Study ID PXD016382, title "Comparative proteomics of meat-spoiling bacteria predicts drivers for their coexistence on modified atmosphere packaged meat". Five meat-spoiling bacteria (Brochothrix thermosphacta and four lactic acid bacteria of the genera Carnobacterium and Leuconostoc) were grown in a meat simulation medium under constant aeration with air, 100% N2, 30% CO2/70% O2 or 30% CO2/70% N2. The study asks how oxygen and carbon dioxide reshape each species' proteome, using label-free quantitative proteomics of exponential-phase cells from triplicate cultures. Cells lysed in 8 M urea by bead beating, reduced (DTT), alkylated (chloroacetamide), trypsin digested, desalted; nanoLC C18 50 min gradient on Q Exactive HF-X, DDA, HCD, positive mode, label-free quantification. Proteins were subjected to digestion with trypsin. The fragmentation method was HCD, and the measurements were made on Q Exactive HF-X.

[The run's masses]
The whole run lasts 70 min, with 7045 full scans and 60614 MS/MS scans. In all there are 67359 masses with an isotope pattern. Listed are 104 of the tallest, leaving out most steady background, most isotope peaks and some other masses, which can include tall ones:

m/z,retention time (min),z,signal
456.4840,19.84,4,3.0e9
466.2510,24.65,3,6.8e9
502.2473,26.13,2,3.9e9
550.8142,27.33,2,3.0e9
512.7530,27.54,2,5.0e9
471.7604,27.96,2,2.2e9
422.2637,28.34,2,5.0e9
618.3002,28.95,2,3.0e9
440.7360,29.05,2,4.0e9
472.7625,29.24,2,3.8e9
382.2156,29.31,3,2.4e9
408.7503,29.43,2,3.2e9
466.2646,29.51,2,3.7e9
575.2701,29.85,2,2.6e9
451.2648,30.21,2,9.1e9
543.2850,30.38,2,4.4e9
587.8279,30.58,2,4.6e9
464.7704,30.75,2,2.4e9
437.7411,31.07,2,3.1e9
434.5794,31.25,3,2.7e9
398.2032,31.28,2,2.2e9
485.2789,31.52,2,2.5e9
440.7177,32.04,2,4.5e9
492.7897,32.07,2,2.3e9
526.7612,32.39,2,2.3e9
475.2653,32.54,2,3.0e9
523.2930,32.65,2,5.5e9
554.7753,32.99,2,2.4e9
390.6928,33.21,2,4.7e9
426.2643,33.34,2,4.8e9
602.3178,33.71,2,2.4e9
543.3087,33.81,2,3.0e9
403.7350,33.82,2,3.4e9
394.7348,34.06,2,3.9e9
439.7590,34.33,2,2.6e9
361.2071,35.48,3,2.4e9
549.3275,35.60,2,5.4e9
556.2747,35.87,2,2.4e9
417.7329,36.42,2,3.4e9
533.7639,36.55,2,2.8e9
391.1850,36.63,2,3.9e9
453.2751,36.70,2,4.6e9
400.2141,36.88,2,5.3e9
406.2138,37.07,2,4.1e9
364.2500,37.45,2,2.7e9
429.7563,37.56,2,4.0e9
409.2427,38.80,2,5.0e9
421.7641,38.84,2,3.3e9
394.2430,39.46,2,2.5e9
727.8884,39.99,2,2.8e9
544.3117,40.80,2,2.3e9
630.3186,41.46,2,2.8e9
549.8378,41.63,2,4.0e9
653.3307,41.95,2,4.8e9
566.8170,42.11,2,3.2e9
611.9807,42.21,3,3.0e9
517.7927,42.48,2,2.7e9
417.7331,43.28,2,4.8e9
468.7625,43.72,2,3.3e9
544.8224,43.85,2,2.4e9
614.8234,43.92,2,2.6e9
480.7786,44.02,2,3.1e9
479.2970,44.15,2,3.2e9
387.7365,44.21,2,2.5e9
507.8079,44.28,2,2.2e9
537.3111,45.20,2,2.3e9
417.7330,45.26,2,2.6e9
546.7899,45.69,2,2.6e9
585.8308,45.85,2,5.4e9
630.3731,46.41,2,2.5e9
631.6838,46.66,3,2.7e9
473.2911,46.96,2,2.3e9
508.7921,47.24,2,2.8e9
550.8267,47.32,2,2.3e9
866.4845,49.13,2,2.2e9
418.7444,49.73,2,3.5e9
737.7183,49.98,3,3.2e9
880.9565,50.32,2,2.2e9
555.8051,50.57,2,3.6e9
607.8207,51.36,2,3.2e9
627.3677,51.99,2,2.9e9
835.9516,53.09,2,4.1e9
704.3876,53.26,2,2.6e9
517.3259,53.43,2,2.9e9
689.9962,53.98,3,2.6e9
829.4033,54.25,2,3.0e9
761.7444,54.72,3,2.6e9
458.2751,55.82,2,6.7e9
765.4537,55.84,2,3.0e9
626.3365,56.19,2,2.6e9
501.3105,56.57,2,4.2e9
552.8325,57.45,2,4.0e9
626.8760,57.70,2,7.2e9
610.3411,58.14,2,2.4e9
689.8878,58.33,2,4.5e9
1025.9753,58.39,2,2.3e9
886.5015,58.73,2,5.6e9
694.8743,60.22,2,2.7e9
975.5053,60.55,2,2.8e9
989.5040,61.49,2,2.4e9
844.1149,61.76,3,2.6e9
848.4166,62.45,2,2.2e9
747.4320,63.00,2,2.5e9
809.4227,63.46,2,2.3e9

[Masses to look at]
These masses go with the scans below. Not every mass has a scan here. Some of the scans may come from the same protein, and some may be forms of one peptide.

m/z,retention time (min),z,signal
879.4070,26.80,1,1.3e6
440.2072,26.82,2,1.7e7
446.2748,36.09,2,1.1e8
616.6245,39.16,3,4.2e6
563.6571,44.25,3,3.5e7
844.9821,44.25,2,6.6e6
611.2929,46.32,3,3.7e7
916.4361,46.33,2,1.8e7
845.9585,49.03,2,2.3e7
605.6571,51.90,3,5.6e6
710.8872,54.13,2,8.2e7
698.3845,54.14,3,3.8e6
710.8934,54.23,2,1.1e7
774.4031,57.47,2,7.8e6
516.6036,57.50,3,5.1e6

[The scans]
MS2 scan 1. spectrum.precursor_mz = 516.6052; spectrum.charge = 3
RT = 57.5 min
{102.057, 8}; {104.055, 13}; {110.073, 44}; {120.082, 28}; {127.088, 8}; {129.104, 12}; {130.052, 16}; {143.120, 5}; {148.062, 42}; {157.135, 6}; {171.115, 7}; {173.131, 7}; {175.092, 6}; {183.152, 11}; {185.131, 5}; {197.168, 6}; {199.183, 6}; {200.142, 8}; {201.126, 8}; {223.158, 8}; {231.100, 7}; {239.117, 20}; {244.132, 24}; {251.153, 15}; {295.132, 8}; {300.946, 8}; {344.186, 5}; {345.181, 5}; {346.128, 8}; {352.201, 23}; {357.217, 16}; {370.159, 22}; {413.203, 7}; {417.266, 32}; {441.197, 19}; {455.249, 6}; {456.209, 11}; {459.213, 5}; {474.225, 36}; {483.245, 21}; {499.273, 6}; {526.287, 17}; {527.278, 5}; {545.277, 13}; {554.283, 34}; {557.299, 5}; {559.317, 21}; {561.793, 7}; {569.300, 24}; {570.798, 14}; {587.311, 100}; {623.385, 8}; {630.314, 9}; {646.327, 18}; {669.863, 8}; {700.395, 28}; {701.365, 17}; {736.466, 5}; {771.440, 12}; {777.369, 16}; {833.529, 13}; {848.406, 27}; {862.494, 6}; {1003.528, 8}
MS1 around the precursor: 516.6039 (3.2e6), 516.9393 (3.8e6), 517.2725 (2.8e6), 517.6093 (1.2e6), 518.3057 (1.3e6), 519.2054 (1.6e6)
Top candidate: KDTEILAMTHLFE 99%
Interpreted peaks: 102.057 [immonium E] | 104.055 [immonium M] | 110.073 [immonium H] | 120.082 [immonium F] | 130.052 [y1-H2O+] | 148.062 [y1+] | 157.135 [int(LA-CO)] | 185.131 [int(LA)] | 223.158 [int(HL-CO)] | 231.100 [int(TE)] | 239.117 [int(TH)] | 244.132 [b2+] | 251.153 [int(HL)] | 295.132 [y2+] | 344.186 [int(TEI)] | 345.181 [b3+] | 346.128 [int(DTE)] | 352.201 [int(THL)] | 370.159 [int(MTH)] | 441.197 [int(AMTH)] | 456.209 [b4-H2O+] | 459.213 [int(DTEI)] | 474.225 [b4+] | 483.245 [int(MTHL)] | 499.273 [int(THLF)] | 545.277 [y4+] | 559.317 [a5+] | 561.793 [b10-H2O++] | 569.300 [b5-H2O+] | 570.798 [b10++] | 587.311 [b5+] | 646.327 [y5+] | 700.395 [b6+] | 771.440 [b7+] | 777.369 [y6+] | 848.406 [y7+] | 1003.528 [b9+]

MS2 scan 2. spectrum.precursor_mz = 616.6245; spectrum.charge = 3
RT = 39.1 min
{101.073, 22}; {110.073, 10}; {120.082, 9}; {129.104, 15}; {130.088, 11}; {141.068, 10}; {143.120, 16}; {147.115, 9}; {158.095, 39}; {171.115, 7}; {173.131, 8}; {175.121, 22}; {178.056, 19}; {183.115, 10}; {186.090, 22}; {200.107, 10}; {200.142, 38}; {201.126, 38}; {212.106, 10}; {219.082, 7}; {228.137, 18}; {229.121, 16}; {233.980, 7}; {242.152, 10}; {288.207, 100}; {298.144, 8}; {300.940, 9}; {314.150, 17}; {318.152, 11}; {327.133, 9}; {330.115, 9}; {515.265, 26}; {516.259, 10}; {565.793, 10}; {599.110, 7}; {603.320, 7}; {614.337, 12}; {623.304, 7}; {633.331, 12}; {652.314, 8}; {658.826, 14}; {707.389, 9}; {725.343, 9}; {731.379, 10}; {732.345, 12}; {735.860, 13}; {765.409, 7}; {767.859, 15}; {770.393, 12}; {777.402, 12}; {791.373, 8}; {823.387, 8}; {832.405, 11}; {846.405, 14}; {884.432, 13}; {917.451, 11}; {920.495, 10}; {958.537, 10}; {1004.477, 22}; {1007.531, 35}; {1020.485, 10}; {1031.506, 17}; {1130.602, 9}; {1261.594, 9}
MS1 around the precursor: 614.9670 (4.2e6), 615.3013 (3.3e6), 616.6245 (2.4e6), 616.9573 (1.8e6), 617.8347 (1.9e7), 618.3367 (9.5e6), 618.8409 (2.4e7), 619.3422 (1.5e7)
Top candidate: NAQAM(ox)ADVFNHTEDIR 99%
Interpreted peaks: 101.073 [immonium Q] | 110.073 [immonium H] | 120.082 [immonium F] | 158.095 [a2+] | 175.121 [y1+] | 186.090 [b2+] | 288.207 [y2+] | 314.150 [b3+] | 516.259 [y8++] | 565.793 [y9++] | 623.304 [y10++] | 633.331 [y5+] | 658.826 [y11++] | 732.345 [y12++] | 735.860 [y13-CH4SO++] | 767.859 [y13++] | 770.393 [y6+] | 823.387 [y14-NH3++] | 884.432 [y7+] | 1031.506 [y8+]

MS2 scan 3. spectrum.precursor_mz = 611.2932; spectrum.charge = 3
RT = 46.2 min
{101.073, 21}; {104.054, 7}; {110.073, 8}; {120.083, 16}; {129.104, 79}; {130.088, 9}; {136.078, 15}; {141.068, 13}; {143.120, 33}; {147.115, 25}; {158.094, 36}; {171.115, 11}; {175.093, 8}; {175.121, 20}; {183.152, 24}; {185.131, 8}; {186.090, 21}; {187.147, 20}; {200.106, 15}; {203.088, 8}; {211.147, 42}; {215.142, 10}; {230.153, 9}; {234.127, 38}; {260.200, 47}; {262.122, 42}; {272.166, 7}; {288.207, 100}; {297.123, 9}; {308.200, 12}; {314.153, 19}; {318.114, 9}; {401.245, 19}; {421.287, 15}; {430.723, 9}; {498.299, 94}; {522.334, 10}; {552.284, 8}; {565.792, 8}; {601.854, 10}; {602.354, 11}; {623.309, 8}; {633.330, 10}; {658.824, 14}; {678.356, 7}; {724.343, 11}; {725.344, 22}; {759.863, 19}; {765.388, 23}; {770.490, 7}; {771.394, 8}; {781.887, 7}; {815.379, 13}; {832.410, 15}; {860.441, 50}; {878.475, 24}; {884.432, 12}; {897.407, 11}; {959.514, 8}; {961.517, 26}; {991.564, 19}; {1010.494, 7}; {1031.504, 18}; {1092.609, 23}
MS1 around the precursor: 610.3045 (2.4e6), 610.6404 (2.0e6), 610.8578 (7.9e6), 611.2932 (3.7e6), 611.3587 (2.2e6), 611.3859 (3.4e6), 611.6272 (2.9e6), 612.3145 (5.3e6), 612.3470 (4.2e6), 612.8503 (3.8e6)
Compared with scan 2, the neutral mass is about 15.99 Da lighter. Recurring here: that scan's y1+, y2+, y5+, y7+, y8+, y9++, y10++ and y11++. Shifted by that mass, divided by the ion's charge: that scan's y12++ to 724.343, y13++ to 759.863.
Top candidate: NAQAMADVFNHTEDIR 99%
Interpreted peaks: 101.073 [immonium Q] | 104.054 [immonium M] | 110.073 [immonium H] | 120.083 [immonium F] | 158.094 [a2+] | 175.121 [y1+] | 186.090 [b2+] | 288.207 [y2+] | 297.123 [b3-NH3+] | 314.153 [b3+] | 318.114 [int(MAD)] | 565.792 [y9++] | 623.309 [y10++] | 633.330 [y5+] | 658.824 [y11++] | 724.343 [y12++] | 759.863 [y13++] | 815.379 [y14-NH3++] | 884.432 [y7+] | 1031.504 [y8+]
Looks chimeric with: KTILSTMADIK, 2+, precursor 610.86. Ions: 147.115 [y1+] | 230.153 [b2+] | 260.200 [y2+] | 678.356 [y6+] | 765.388 [y7+] | 878.475 [y8+] | 961.517 [b9+] | 991.564 [y9+] | 1092.609 [y10+]

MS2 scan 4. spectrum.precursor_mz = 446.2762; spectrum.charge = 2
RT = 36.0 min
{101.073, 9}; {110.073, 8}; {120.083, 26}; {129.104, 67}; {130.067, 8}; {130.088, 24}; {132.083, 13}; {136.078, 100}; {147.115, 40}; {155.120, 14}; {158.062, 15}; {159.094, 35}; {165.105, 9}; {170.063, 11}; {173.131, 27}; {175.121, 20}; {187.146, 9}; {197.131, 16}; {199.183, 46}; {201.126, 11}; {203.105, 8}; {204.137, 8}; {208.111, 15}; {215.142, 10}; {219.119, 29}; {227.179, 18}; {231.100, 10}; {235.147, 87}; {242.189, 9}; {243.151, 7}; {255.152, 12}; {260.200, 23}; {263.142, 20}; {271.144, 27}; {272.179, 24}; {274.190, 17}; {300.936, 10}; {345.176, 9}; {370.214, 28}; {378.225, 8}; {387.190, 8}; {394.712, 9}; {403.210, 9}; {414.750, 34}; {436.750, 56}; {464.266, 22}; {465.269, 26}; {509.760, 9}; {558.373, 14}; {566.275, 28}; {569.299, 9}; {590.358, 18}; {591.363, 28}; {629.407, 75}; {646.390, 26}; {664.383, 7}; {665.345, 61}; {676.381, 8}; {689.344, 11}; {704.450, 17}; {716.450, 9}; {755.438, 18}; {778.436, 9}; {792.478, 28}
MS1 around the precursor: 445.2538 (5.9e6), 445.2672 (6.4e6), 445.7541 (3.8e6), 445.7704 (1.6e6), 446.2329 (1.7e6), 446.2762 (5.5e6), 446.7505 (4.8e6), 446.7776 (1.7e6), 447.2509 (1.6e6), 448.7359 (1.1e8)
Top candidate: VYAAQVIK 85%
Interpreted peaks: 130.088 [y1-NH3+] | 136.078 [immonium Y] | 147.115 [y1+] | 235.147 [a2+] | 260.200 [y2+] | 263.142 [b2+] | 629.407 [y6+]

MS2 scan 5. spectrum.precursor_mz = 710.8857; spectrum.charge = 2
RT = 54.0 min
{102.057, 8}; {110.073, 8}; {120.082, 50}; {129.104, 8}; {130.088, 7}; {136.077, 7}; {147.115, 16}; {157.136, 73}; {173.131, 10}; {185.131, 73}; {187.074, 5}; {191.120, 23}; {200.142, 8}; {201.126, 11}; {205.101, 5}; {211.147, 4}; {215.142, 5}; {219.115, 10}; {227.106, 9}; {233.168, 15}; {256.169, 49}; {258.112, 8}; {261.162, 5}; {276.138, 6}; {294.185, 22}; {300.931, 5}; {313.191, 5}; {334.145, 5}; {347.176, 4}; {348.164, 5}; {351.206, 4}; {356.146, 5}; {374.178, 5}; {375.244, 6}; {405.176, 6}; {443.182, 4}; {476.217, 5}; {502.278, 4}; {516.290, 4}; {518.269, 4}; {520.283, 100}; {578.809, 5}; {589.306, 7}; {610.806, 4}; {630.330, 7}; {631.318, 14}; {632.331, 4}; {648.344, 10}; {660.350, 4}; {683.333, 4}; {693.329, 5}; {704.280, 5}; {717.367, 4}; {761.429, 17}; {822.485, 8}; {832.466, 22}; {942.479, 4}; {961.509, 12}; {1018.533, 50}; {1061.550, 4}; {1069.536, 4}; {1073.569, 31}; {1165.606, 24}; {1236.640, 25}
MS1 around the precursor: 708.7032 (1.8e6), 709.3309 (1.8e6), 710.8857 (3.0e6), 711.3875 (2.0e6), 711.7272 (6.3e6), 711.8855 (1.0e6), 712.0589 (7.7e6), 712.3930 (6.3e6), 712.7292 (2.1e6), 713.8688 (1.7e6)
Top candidate: AIAFGEALQPEFK 99%
Interpreted peaks: 102.057 [immonium E] | 120.082 [immonium F] | 129.104 [y1-H2O+] | 130.088 [y1-NH3+] | 147.115 [y1+] | 157.136 [a2+] | 185.131 [b2+] | 187.074 [int(GE)] | 191.120 [int(AF-CO)] | 205.101 [int(FG)] | 219.115 [int(AF)] | 227.106 [int(PE)] | 256.169 [b3+] | 258.112 [int(GEA)] | 276.138 [int(AFG)] | 294.185 [y2+] | 313.191 [int(ALQ)] | 334.145 [int(FGE)] | 374.178 [int(PEF)] | 520.283 [y4+] | 589.306 [b6+] | 630.330 [y5-H2O+] | 631.318 [y5-NH3+] | 648.344 [y5+] | 660.350 [b7+] | 761.429 [y6+] | 832.466 [y7+] | 961.509 [y8+] | 1018.533 [y9+] | 1165.606 [y10+] | 1236.640 [y11+]

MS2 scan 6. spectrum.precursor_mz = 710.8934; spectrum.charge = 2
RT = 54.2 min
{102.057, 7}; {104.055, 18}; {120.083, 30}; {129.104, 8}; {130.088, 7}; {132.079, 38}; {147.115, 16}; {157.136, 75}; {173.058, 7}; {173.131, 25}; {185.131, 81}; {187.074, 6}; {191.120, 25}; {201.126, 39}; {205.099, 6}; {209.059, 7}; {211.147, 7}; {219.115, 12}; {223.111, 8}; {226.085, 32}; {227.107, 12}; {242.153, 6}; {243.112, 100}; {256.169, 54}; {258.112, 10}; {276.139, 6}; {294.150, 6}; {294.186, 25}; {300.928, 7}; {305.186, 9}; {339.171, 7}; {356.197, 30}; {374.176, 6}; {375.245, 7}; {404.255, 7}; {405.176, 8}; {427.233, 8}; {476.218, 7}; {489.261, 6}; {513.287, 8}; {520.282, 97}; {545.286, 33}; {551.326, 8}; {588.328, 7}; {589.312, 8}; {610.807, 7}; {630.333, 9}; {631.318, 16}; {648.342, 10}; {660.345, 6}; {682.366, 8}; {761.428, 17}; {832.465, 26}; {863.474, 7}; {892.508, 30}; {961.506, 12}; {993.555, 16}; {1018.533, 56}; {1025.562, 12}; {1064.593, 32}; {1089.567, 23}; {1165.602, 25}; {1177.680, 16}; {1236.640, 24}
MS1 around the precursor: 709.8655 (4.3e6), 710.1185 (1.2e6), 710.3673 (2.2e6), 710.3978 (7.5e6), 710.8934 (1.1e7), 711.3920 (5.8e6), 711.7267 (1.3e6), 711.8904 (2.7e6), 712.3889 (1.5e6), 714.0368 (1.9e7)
Same precursor as scan 5 and at about the same time. The peaks in common include scan 5's y4+, y5+, y6+, y7+, y8+, y9+, y10+ and y11+.
Top candidate: AIAFGEALQPEFK 90%
Interpreted peaks: 102.057 [immonium E] | 120.083 [immonium F] | 129.104 [y1-H2O+] | 130.088 [y1-NH3+] | 147.115 [y1+] | 157.136 [a2+] | 185.131 [b2+] | 187.074 [int(GE)] | 191.120 [int(AF-CO)] | 205.099 [int(FG)] | 219.115 [int(AF)] | 227.107 [int(PE)] | 242.153 [int(LQ)] | 256.169 [b3+] | 258.112 [int(GEA)] | 276.139 [int(AFG)] | 294.186 [y2+] | 374.176 [int(PEF)] | 520.282 [y4+] | 630.333 [y5-H2O+] | 631.318 [y5-NH3+] | 648.342 [y5+] | 660.345 [b7+] | 761.428 [y6+] | 832.465 [y7+] | 961.506 [y8+] | 1018.533 [y9+] | 1165.602 [y10+] | 1236.640 [y11+]

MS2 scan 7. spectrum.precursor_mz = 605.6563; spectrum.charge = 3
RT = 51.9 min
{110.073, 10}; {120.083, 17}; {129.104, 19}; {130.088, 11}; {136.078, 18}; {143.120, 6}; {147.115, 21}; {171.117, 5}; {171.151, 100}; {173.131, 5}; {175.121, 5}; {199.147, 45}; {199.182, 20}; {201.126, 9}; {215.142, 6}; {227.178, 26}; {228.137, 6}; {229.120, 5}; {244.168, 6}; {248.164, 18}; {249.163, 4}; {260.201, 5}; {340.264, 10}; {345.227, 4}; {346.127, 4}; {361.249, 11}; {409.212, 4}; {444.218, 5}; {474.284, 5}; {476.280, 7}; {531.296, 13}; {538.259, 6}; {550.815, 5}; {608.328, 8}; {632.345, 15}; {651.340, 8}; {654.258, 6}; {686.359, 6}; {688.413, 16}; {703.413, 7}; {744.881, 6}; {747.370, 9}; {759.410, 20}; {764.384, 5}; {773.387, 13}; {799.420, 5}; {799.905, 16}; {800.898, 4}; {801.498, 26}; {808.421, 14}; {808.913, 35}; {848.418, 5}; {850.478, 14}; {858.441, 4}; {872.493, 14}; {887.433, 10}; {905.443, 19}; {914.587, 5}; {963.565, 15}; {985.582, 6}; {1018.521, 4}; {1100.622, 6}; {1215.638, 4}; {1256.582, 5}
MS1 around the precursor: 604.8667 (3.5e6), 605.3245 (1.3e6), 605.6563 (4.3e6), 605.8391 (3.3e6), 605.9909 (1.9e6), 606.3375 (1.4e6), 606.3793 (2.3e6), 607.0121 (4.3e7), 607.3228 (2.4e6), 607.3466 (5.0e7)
Top candidate: VVAGGTDN(deam)HLFNLDLTK 98%
Interpreted peaks: 110.073 [immonium H] | 120.083 [immonium F] | 129.104 [y1-H2O+] | 130.088 [y1-NH3+] | 143.120 [int(VA-CO)] | 147.115 [y1+] | 171.117 [int(VA)] | 171.151 [a2+] | 199.147 [b2+] | 201.126 [int(LD-CO)] | 215.142 [int(LT)] | 228.137 [int(NL)] | 229.120 [int(LD)] | 248.164 [y2+] | 361.249 [y3+] | 476.280 [y4+] | 550.815 [y9++] | 608.328 [y10++] | 703.413 [y6+] | 744.881 [y13++] | 764.384 [y14-H2O++] | 773.387 [y14++] | 799.905 [y15-H2O++] | 808.913 [y15++] | 850.478 [y7+] | 858.441 [y16++] | 963.565 [y8+] | 1100.622 [y9+] | 1215.638 [y10+]

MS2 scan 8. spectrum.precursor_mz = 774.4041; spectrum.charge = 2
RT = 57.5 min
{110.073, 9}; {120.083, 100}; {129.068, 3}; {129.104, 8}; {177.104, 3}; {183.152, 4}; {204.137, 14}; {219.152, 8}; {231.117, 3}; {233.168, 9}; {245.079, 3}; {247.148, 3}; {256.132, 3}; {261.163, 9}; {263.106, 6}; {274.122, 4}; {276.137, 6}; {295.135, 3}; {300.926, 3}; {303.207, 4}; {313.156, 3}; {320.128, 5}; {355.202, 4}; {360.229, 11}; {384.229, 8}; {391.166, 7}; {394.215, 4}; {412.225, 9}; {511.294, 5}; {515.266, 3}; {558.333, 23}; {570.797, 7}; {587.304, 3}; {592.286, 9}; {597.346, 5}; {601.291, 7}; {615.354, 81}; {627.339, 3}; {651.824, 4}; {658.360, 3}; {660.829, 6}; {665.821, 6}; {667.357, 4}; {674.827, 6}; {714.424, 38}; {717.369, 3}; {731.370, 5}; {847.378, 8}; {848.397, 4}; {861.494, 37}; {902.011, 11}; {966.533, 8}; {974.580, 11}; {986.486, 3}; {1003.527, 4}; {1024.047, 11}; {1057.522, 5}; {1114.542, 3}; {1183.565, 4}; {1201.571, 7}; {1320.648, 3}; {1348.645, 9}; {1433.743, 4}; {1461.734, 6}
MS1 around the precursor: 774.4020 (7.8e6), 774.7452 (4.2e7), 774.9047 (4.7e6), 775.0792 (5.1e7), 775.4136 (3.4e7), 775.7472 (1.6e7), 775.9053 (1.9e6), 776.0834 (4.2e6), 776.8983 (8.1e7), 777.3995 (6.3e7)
The same neutral mass as scan 1, at another charge and at about the same time. The peaks in common include that scan's b5+, b9+, b10++, y2+ and y7+.
Top candidate: KDTEILAMTHLFE 90%
Interpreted peaks: 110.073 [immonium H] | 120.083 [immonium F] | 295.135 [y2+] | 570.797 [b10++] | 587.304 [b5+] | 627.339 [b11++] | 848.397 [y7+] | 986.486 [b9-NH3+] | 1003.527 [b9+]

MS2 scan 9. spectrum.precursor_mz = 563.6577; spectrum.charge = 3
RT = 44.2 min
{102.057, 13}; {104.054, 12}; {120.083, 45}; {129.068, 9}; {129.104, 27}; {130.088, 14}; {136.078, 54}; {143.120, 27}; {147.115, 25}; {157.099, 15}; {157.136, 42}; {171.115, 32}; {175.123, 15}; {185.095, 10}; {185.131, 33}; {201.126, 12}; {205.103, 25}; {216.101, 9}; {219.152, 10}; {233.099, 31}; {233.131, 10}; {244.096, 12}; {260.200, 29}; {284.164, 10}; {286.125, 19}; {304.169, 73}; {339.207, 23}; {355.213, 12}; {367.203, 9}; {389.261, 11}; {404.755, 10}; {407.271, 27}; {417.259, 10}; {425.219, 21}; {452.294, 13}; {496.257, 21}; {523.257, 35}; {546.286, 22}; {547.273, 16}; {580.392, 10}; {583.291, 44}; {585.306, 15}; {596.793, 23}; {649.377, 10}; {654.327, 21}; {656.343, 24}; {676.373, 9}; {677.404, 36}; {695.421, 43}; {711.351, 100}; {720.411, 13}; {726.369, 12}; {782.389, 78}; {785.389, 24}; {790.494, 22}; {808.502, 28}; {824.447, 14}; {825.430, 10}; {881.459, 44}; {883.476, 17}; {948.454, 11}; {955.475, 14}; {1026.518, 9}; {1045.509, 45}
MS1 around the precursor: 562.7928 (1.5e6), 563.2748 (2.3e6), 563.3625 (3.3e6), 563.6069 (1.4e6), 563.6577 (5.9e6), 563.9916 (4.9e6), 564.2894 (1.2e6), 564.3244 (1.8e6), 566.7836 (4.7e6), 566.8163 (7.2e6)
Top candidate: EVKPQLIVAGASAYSR 99%
Interpreted peaks: 102.057 [a1+] | 136.078 [immonium Y] | 175.123 [y1+] | 201.126 [a2+] | 216.101 [int(GAS)] | 339.207 [b3-H2O+] | 404.755 [b7++] | 425.219 [y3+] | 452.294 [int(PQLI)] | 496.257 [y4+] | 583.291 [y5+] | 654.327 [y6+] | 677.404 [b6-H2O+] | 695.421 [b6+] | 711.351 [y7+] | 782.389 [y8+] | 790.494 [b7-H2O+] | 808.502 [b7+] | 881.459 [y9+]

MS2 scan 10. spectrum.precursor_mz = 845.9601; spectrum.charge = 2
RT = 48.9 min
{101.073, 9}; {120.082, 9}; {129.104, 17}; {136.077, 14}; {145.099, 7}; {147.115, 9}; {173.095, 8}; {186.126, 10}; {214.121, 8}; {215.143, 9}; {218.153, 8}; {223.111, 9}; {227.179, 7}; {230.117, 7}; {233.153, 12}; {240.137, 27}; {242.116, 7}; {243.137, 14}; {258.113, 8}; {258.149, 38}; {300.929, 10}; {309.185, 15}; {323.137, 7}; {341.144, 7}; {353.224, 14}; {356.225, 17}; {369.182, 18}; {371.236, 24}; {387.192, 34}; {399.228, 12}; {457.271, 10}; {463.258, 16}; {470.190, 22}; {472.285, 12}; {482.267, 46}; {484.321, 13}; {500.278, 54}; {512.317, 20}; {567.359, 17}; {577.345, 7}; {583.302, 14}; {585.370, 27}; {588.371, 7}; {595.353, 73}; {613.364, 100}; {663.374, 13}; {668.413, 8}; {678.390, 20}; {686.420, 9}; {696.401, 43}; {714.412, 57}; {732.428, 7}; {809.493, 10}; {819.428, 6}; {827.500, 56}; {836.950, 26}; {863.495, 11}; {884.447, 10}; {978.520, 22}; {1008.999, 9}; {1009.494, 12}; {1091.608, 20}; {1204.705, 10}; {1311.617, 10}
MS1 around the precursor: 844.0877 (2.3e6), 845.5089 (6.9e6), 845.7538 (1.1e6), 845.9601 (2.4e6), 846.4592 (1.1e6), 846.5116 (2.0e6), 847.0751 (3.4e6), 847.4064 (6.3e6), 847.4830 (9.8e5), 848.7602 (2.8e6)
Top candidate: QTQELLDTVSITTNK 90%
Interpreted peaks: 101.073 [a1+] | 129.104 [y1-H2O+] | 147.115 [y1+] | 230.117 [b2+] | 463.258 [y4+] | 470.190 [b4-NH3+] | 663.374 [y6+] | 836.950 [precursor-H2O++] | 863.495 [y8+] | 978.520 [y9+] | 1091.608 [y10+] | 1204.705 [y11+]

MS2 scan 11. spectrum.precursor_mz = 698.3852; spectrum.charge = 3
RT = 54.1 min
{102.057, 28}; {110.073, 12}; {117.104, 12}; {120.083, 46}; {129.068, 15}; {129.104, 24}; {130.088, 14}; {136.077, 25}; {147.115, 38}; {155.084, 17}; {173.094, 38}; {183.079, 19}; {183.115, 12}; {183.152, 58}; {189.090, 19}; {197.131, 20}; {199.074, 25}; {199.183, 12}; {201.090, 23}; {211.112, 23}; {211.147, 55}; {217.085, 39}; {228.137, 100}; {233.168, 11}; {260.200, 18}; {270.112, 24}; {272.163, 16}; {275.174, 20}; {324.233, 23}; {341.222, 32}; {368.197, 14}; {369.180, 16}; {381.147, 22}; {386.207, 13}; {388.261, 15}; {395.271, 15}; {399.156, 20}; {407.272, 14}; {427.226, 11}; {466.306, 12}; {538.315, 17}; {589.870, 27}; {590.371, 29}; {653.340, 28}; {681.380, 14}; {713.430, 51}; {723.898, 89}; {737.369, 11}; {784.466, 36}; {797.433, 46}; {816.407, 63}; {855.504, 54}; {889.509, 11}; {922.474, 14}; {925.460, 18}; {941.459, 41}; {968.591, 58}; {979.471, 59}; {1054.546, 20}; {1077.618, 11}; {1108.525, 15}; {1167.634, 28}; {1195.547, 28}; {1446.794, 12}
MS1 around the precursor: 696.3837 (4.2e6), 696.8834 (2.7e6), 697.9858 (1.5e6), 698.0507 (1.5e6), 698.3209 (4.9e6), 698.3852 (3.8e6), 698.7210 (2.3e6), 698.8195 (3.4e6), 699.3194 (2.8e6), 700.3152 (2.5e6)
Top candidate: LNSAIFPGSQGGPLEHVIAGK as its M+1 isotope 90%
Interpreted peaks: 102.057 [immonium E] | 110.073 [immonium H] | 120.083 [immonium F] | 129.104 [y1-H2O+] | 130.088 [y1-NH3+] | 147.115 [y1+] | 211.112 [b2-NH3+] | 228.137 [b2+] | 272.163 [int(SAI)] | 275.174 [y3+] | 341.222 [int(VIAG)] | 368.197 [b4-H2O+] | 369.180 [b4-NH3+] | 386.207 [b4+] | 388.261 [y4+] | 723.898 [y15++] | 797.433 [y16++] | 1054.546 [b11-H2O+] | 1077.618 [y11+] | 1446.794 [y15+]

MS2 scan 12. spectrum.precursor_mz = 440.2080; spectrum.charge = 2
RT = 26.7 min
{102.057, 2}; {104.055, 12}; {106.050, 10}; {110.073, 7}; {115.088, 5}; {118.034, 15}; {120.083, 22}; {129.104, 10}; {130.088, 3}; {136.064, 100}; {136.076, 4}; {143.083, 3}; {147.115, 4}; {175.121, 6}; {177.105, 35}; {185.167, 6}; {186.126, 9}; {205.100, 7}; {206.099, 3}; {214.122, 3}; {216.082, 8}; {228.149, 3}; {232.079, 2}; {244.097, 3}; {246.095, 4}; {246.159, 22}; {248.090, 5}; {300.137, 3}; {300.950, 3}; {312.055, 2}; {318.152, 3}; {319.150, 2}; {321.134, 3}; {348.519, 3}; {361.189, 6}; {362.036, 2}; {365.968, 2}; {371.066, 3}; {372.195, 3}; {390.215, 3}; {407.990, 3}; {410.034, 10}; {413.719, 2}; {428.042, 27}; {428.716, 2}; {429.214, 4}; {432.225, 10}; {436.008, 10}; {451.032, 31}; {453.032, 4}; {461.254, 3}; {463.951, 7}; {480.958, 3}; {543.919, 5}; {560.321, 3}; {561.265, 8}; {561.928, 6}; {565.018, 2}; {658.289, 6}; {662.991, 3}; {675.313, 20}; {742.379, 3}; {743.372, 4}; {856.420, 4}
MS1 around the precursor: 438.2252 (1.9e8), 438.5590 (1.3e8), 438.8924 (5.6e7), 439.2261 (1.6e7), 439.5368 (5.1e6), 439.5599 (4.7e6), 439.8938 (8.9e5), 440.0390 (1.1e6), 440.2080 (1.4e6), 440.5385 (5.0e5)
Top candidate: GFNEADAR 99%
Interpreted peaks: 102.057 [immonium E] | 120.083 [immonium F] | 175.121 [y1+] | 177.105 [a2+] | 205.100 [b2+] | 228.149 [y2-H2O+] | 246.159 [y2+] | 361.189 [y3+] | 432.225 [y4+] | 561.265 [y5+] | 658.289 [y6-NH3+] | 675.313 [y6+]

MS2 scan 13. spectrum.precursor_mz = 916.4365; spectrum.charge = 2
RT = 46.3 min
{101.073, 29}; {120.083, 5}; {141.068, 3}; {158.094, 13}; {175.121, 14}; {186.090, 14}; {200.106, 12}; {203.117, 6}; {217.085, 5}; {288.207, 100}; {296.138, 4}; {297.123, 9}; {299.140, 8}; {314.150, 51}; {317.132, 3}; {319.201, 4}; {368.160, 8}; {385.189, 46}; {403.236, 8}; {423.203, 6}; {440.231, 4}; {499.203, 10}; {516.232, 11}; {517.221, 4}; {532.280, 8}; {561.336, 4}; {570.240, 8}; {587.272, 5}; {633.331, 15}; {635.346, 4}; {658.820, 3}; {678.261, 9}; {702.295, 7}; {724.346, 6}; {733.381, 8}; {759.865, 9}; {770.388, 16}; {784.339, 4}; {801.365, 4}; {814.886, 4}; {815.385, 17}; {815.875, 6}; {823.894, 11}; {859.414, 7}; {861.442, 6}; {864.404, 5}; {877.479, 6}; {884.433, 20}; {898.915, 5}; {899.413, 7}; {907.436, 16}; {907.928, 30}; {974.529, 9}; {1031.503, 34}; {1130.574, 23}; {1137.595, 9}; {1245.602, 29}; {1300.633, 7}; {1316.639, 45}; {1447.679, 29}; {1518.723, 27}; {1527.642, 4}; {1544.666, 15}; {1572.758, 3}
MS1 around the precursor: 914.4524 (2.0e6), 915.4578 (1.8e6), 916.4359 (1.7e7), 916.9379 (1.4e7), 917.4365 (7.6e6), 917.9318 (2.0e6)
Same neutral mass as scan 3, in a different charge state and at about the same time. Recurring here: that scan's y1+, y2+, y5+, y7+, y8+, y11++, y12++ and y13++.
Top candidate: NAQAMADVFNHTEDIR 99%
Interpreted peaks: 101.073 [immonium Q] | 120.083 [immonium F] | 158.094 [a2+] | 175.121 [y1+] | 186.090 [b2+] | 200.106 [int(AQ)] | 288.207 [y2+] | 296.138 [b3-H2O+] | 297.123 [b3-NH3+] | 314.150 [b3+] | 368.160 [b4-NH3+] | 385.189 [b4+] | 403.236 [y3+] | 499.203 [b5-NH3+] | 516.232 [b5+] | 532.280 [y4+] | 570.240 [b6-NH3+] | 587.272 [b6+] | 633.331 [y5+] | 658.820 [y11++] | 702.295 [b7+] | 724.346 [y12++] | 759.865 [y13++] | 770.388 [y6+] | 784.339 [b8-NH3+] | 801.365 [b8+] | 814.886 [y14-H2O++] | 815.385 [y14-NH3++] | 823.894 [y14++] | 859.414 [y15++] | 884.433 [y7+] | 907.436 [precursor-H2O++] | 907.928 [precursor-NH3++] | 1031.503 [y8+] | 1130.574 [y9+] | 1245.602 [y10+] | 1316.639 [y11+] | 1447.679 [y12+] | 1518.723 [y13+] | 1527.642 [b14-NH3+] | 1544.666 [b14+]

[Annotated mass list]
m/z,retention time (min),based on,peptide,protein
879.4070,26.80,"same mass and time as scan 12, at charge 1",GFNEADAR,glyA
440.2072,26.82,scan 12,GFNEADAR,glyA
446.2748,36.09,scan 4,VYAAQVIK,glyA
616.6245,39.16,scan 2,NAQAM(ox)ADVFNHTEDIR,glyA
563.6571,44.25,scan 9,EVKPQLIVAGASAYSR,glyA
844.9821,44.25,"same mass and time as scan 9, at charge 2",EVKPQLIVAGASAYSR,glyA
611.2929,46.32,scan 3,NAQAMADVFNHTEDIR,glyA
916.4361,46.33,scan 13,NAQAMADVFNHTEDIR,glyA
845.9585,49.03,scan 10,QTQELLDTVSITTNK,glyA
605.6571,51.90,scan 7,VVAGGTDN(deam)HLFNLDLTK,glyA
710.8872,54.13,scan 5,AIAFGEALQPEFK,glyA
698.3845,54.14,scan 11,LNSAIFPGSQGGPLEHVIAGK as its M+1 isotope,glyA
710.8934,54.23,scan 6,AIAFGEALQPEFK,glyA
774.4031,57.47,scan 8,KDTEILAMTHLFE,glyA
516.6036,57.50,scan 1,KDTEILAMTHLFE,glyA

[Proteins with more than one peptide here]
- Scans 1, 2, 3, 4, 5, 6, 7, 8, 9, 10, 11, 12 and 13: 9 peptides of Serine hydroxymethyltransferase (glyA, A0ABM9V107). These scans cover residues 160-175, 245-319, 326-340, 367-374 and 398-410 of its 410 residues.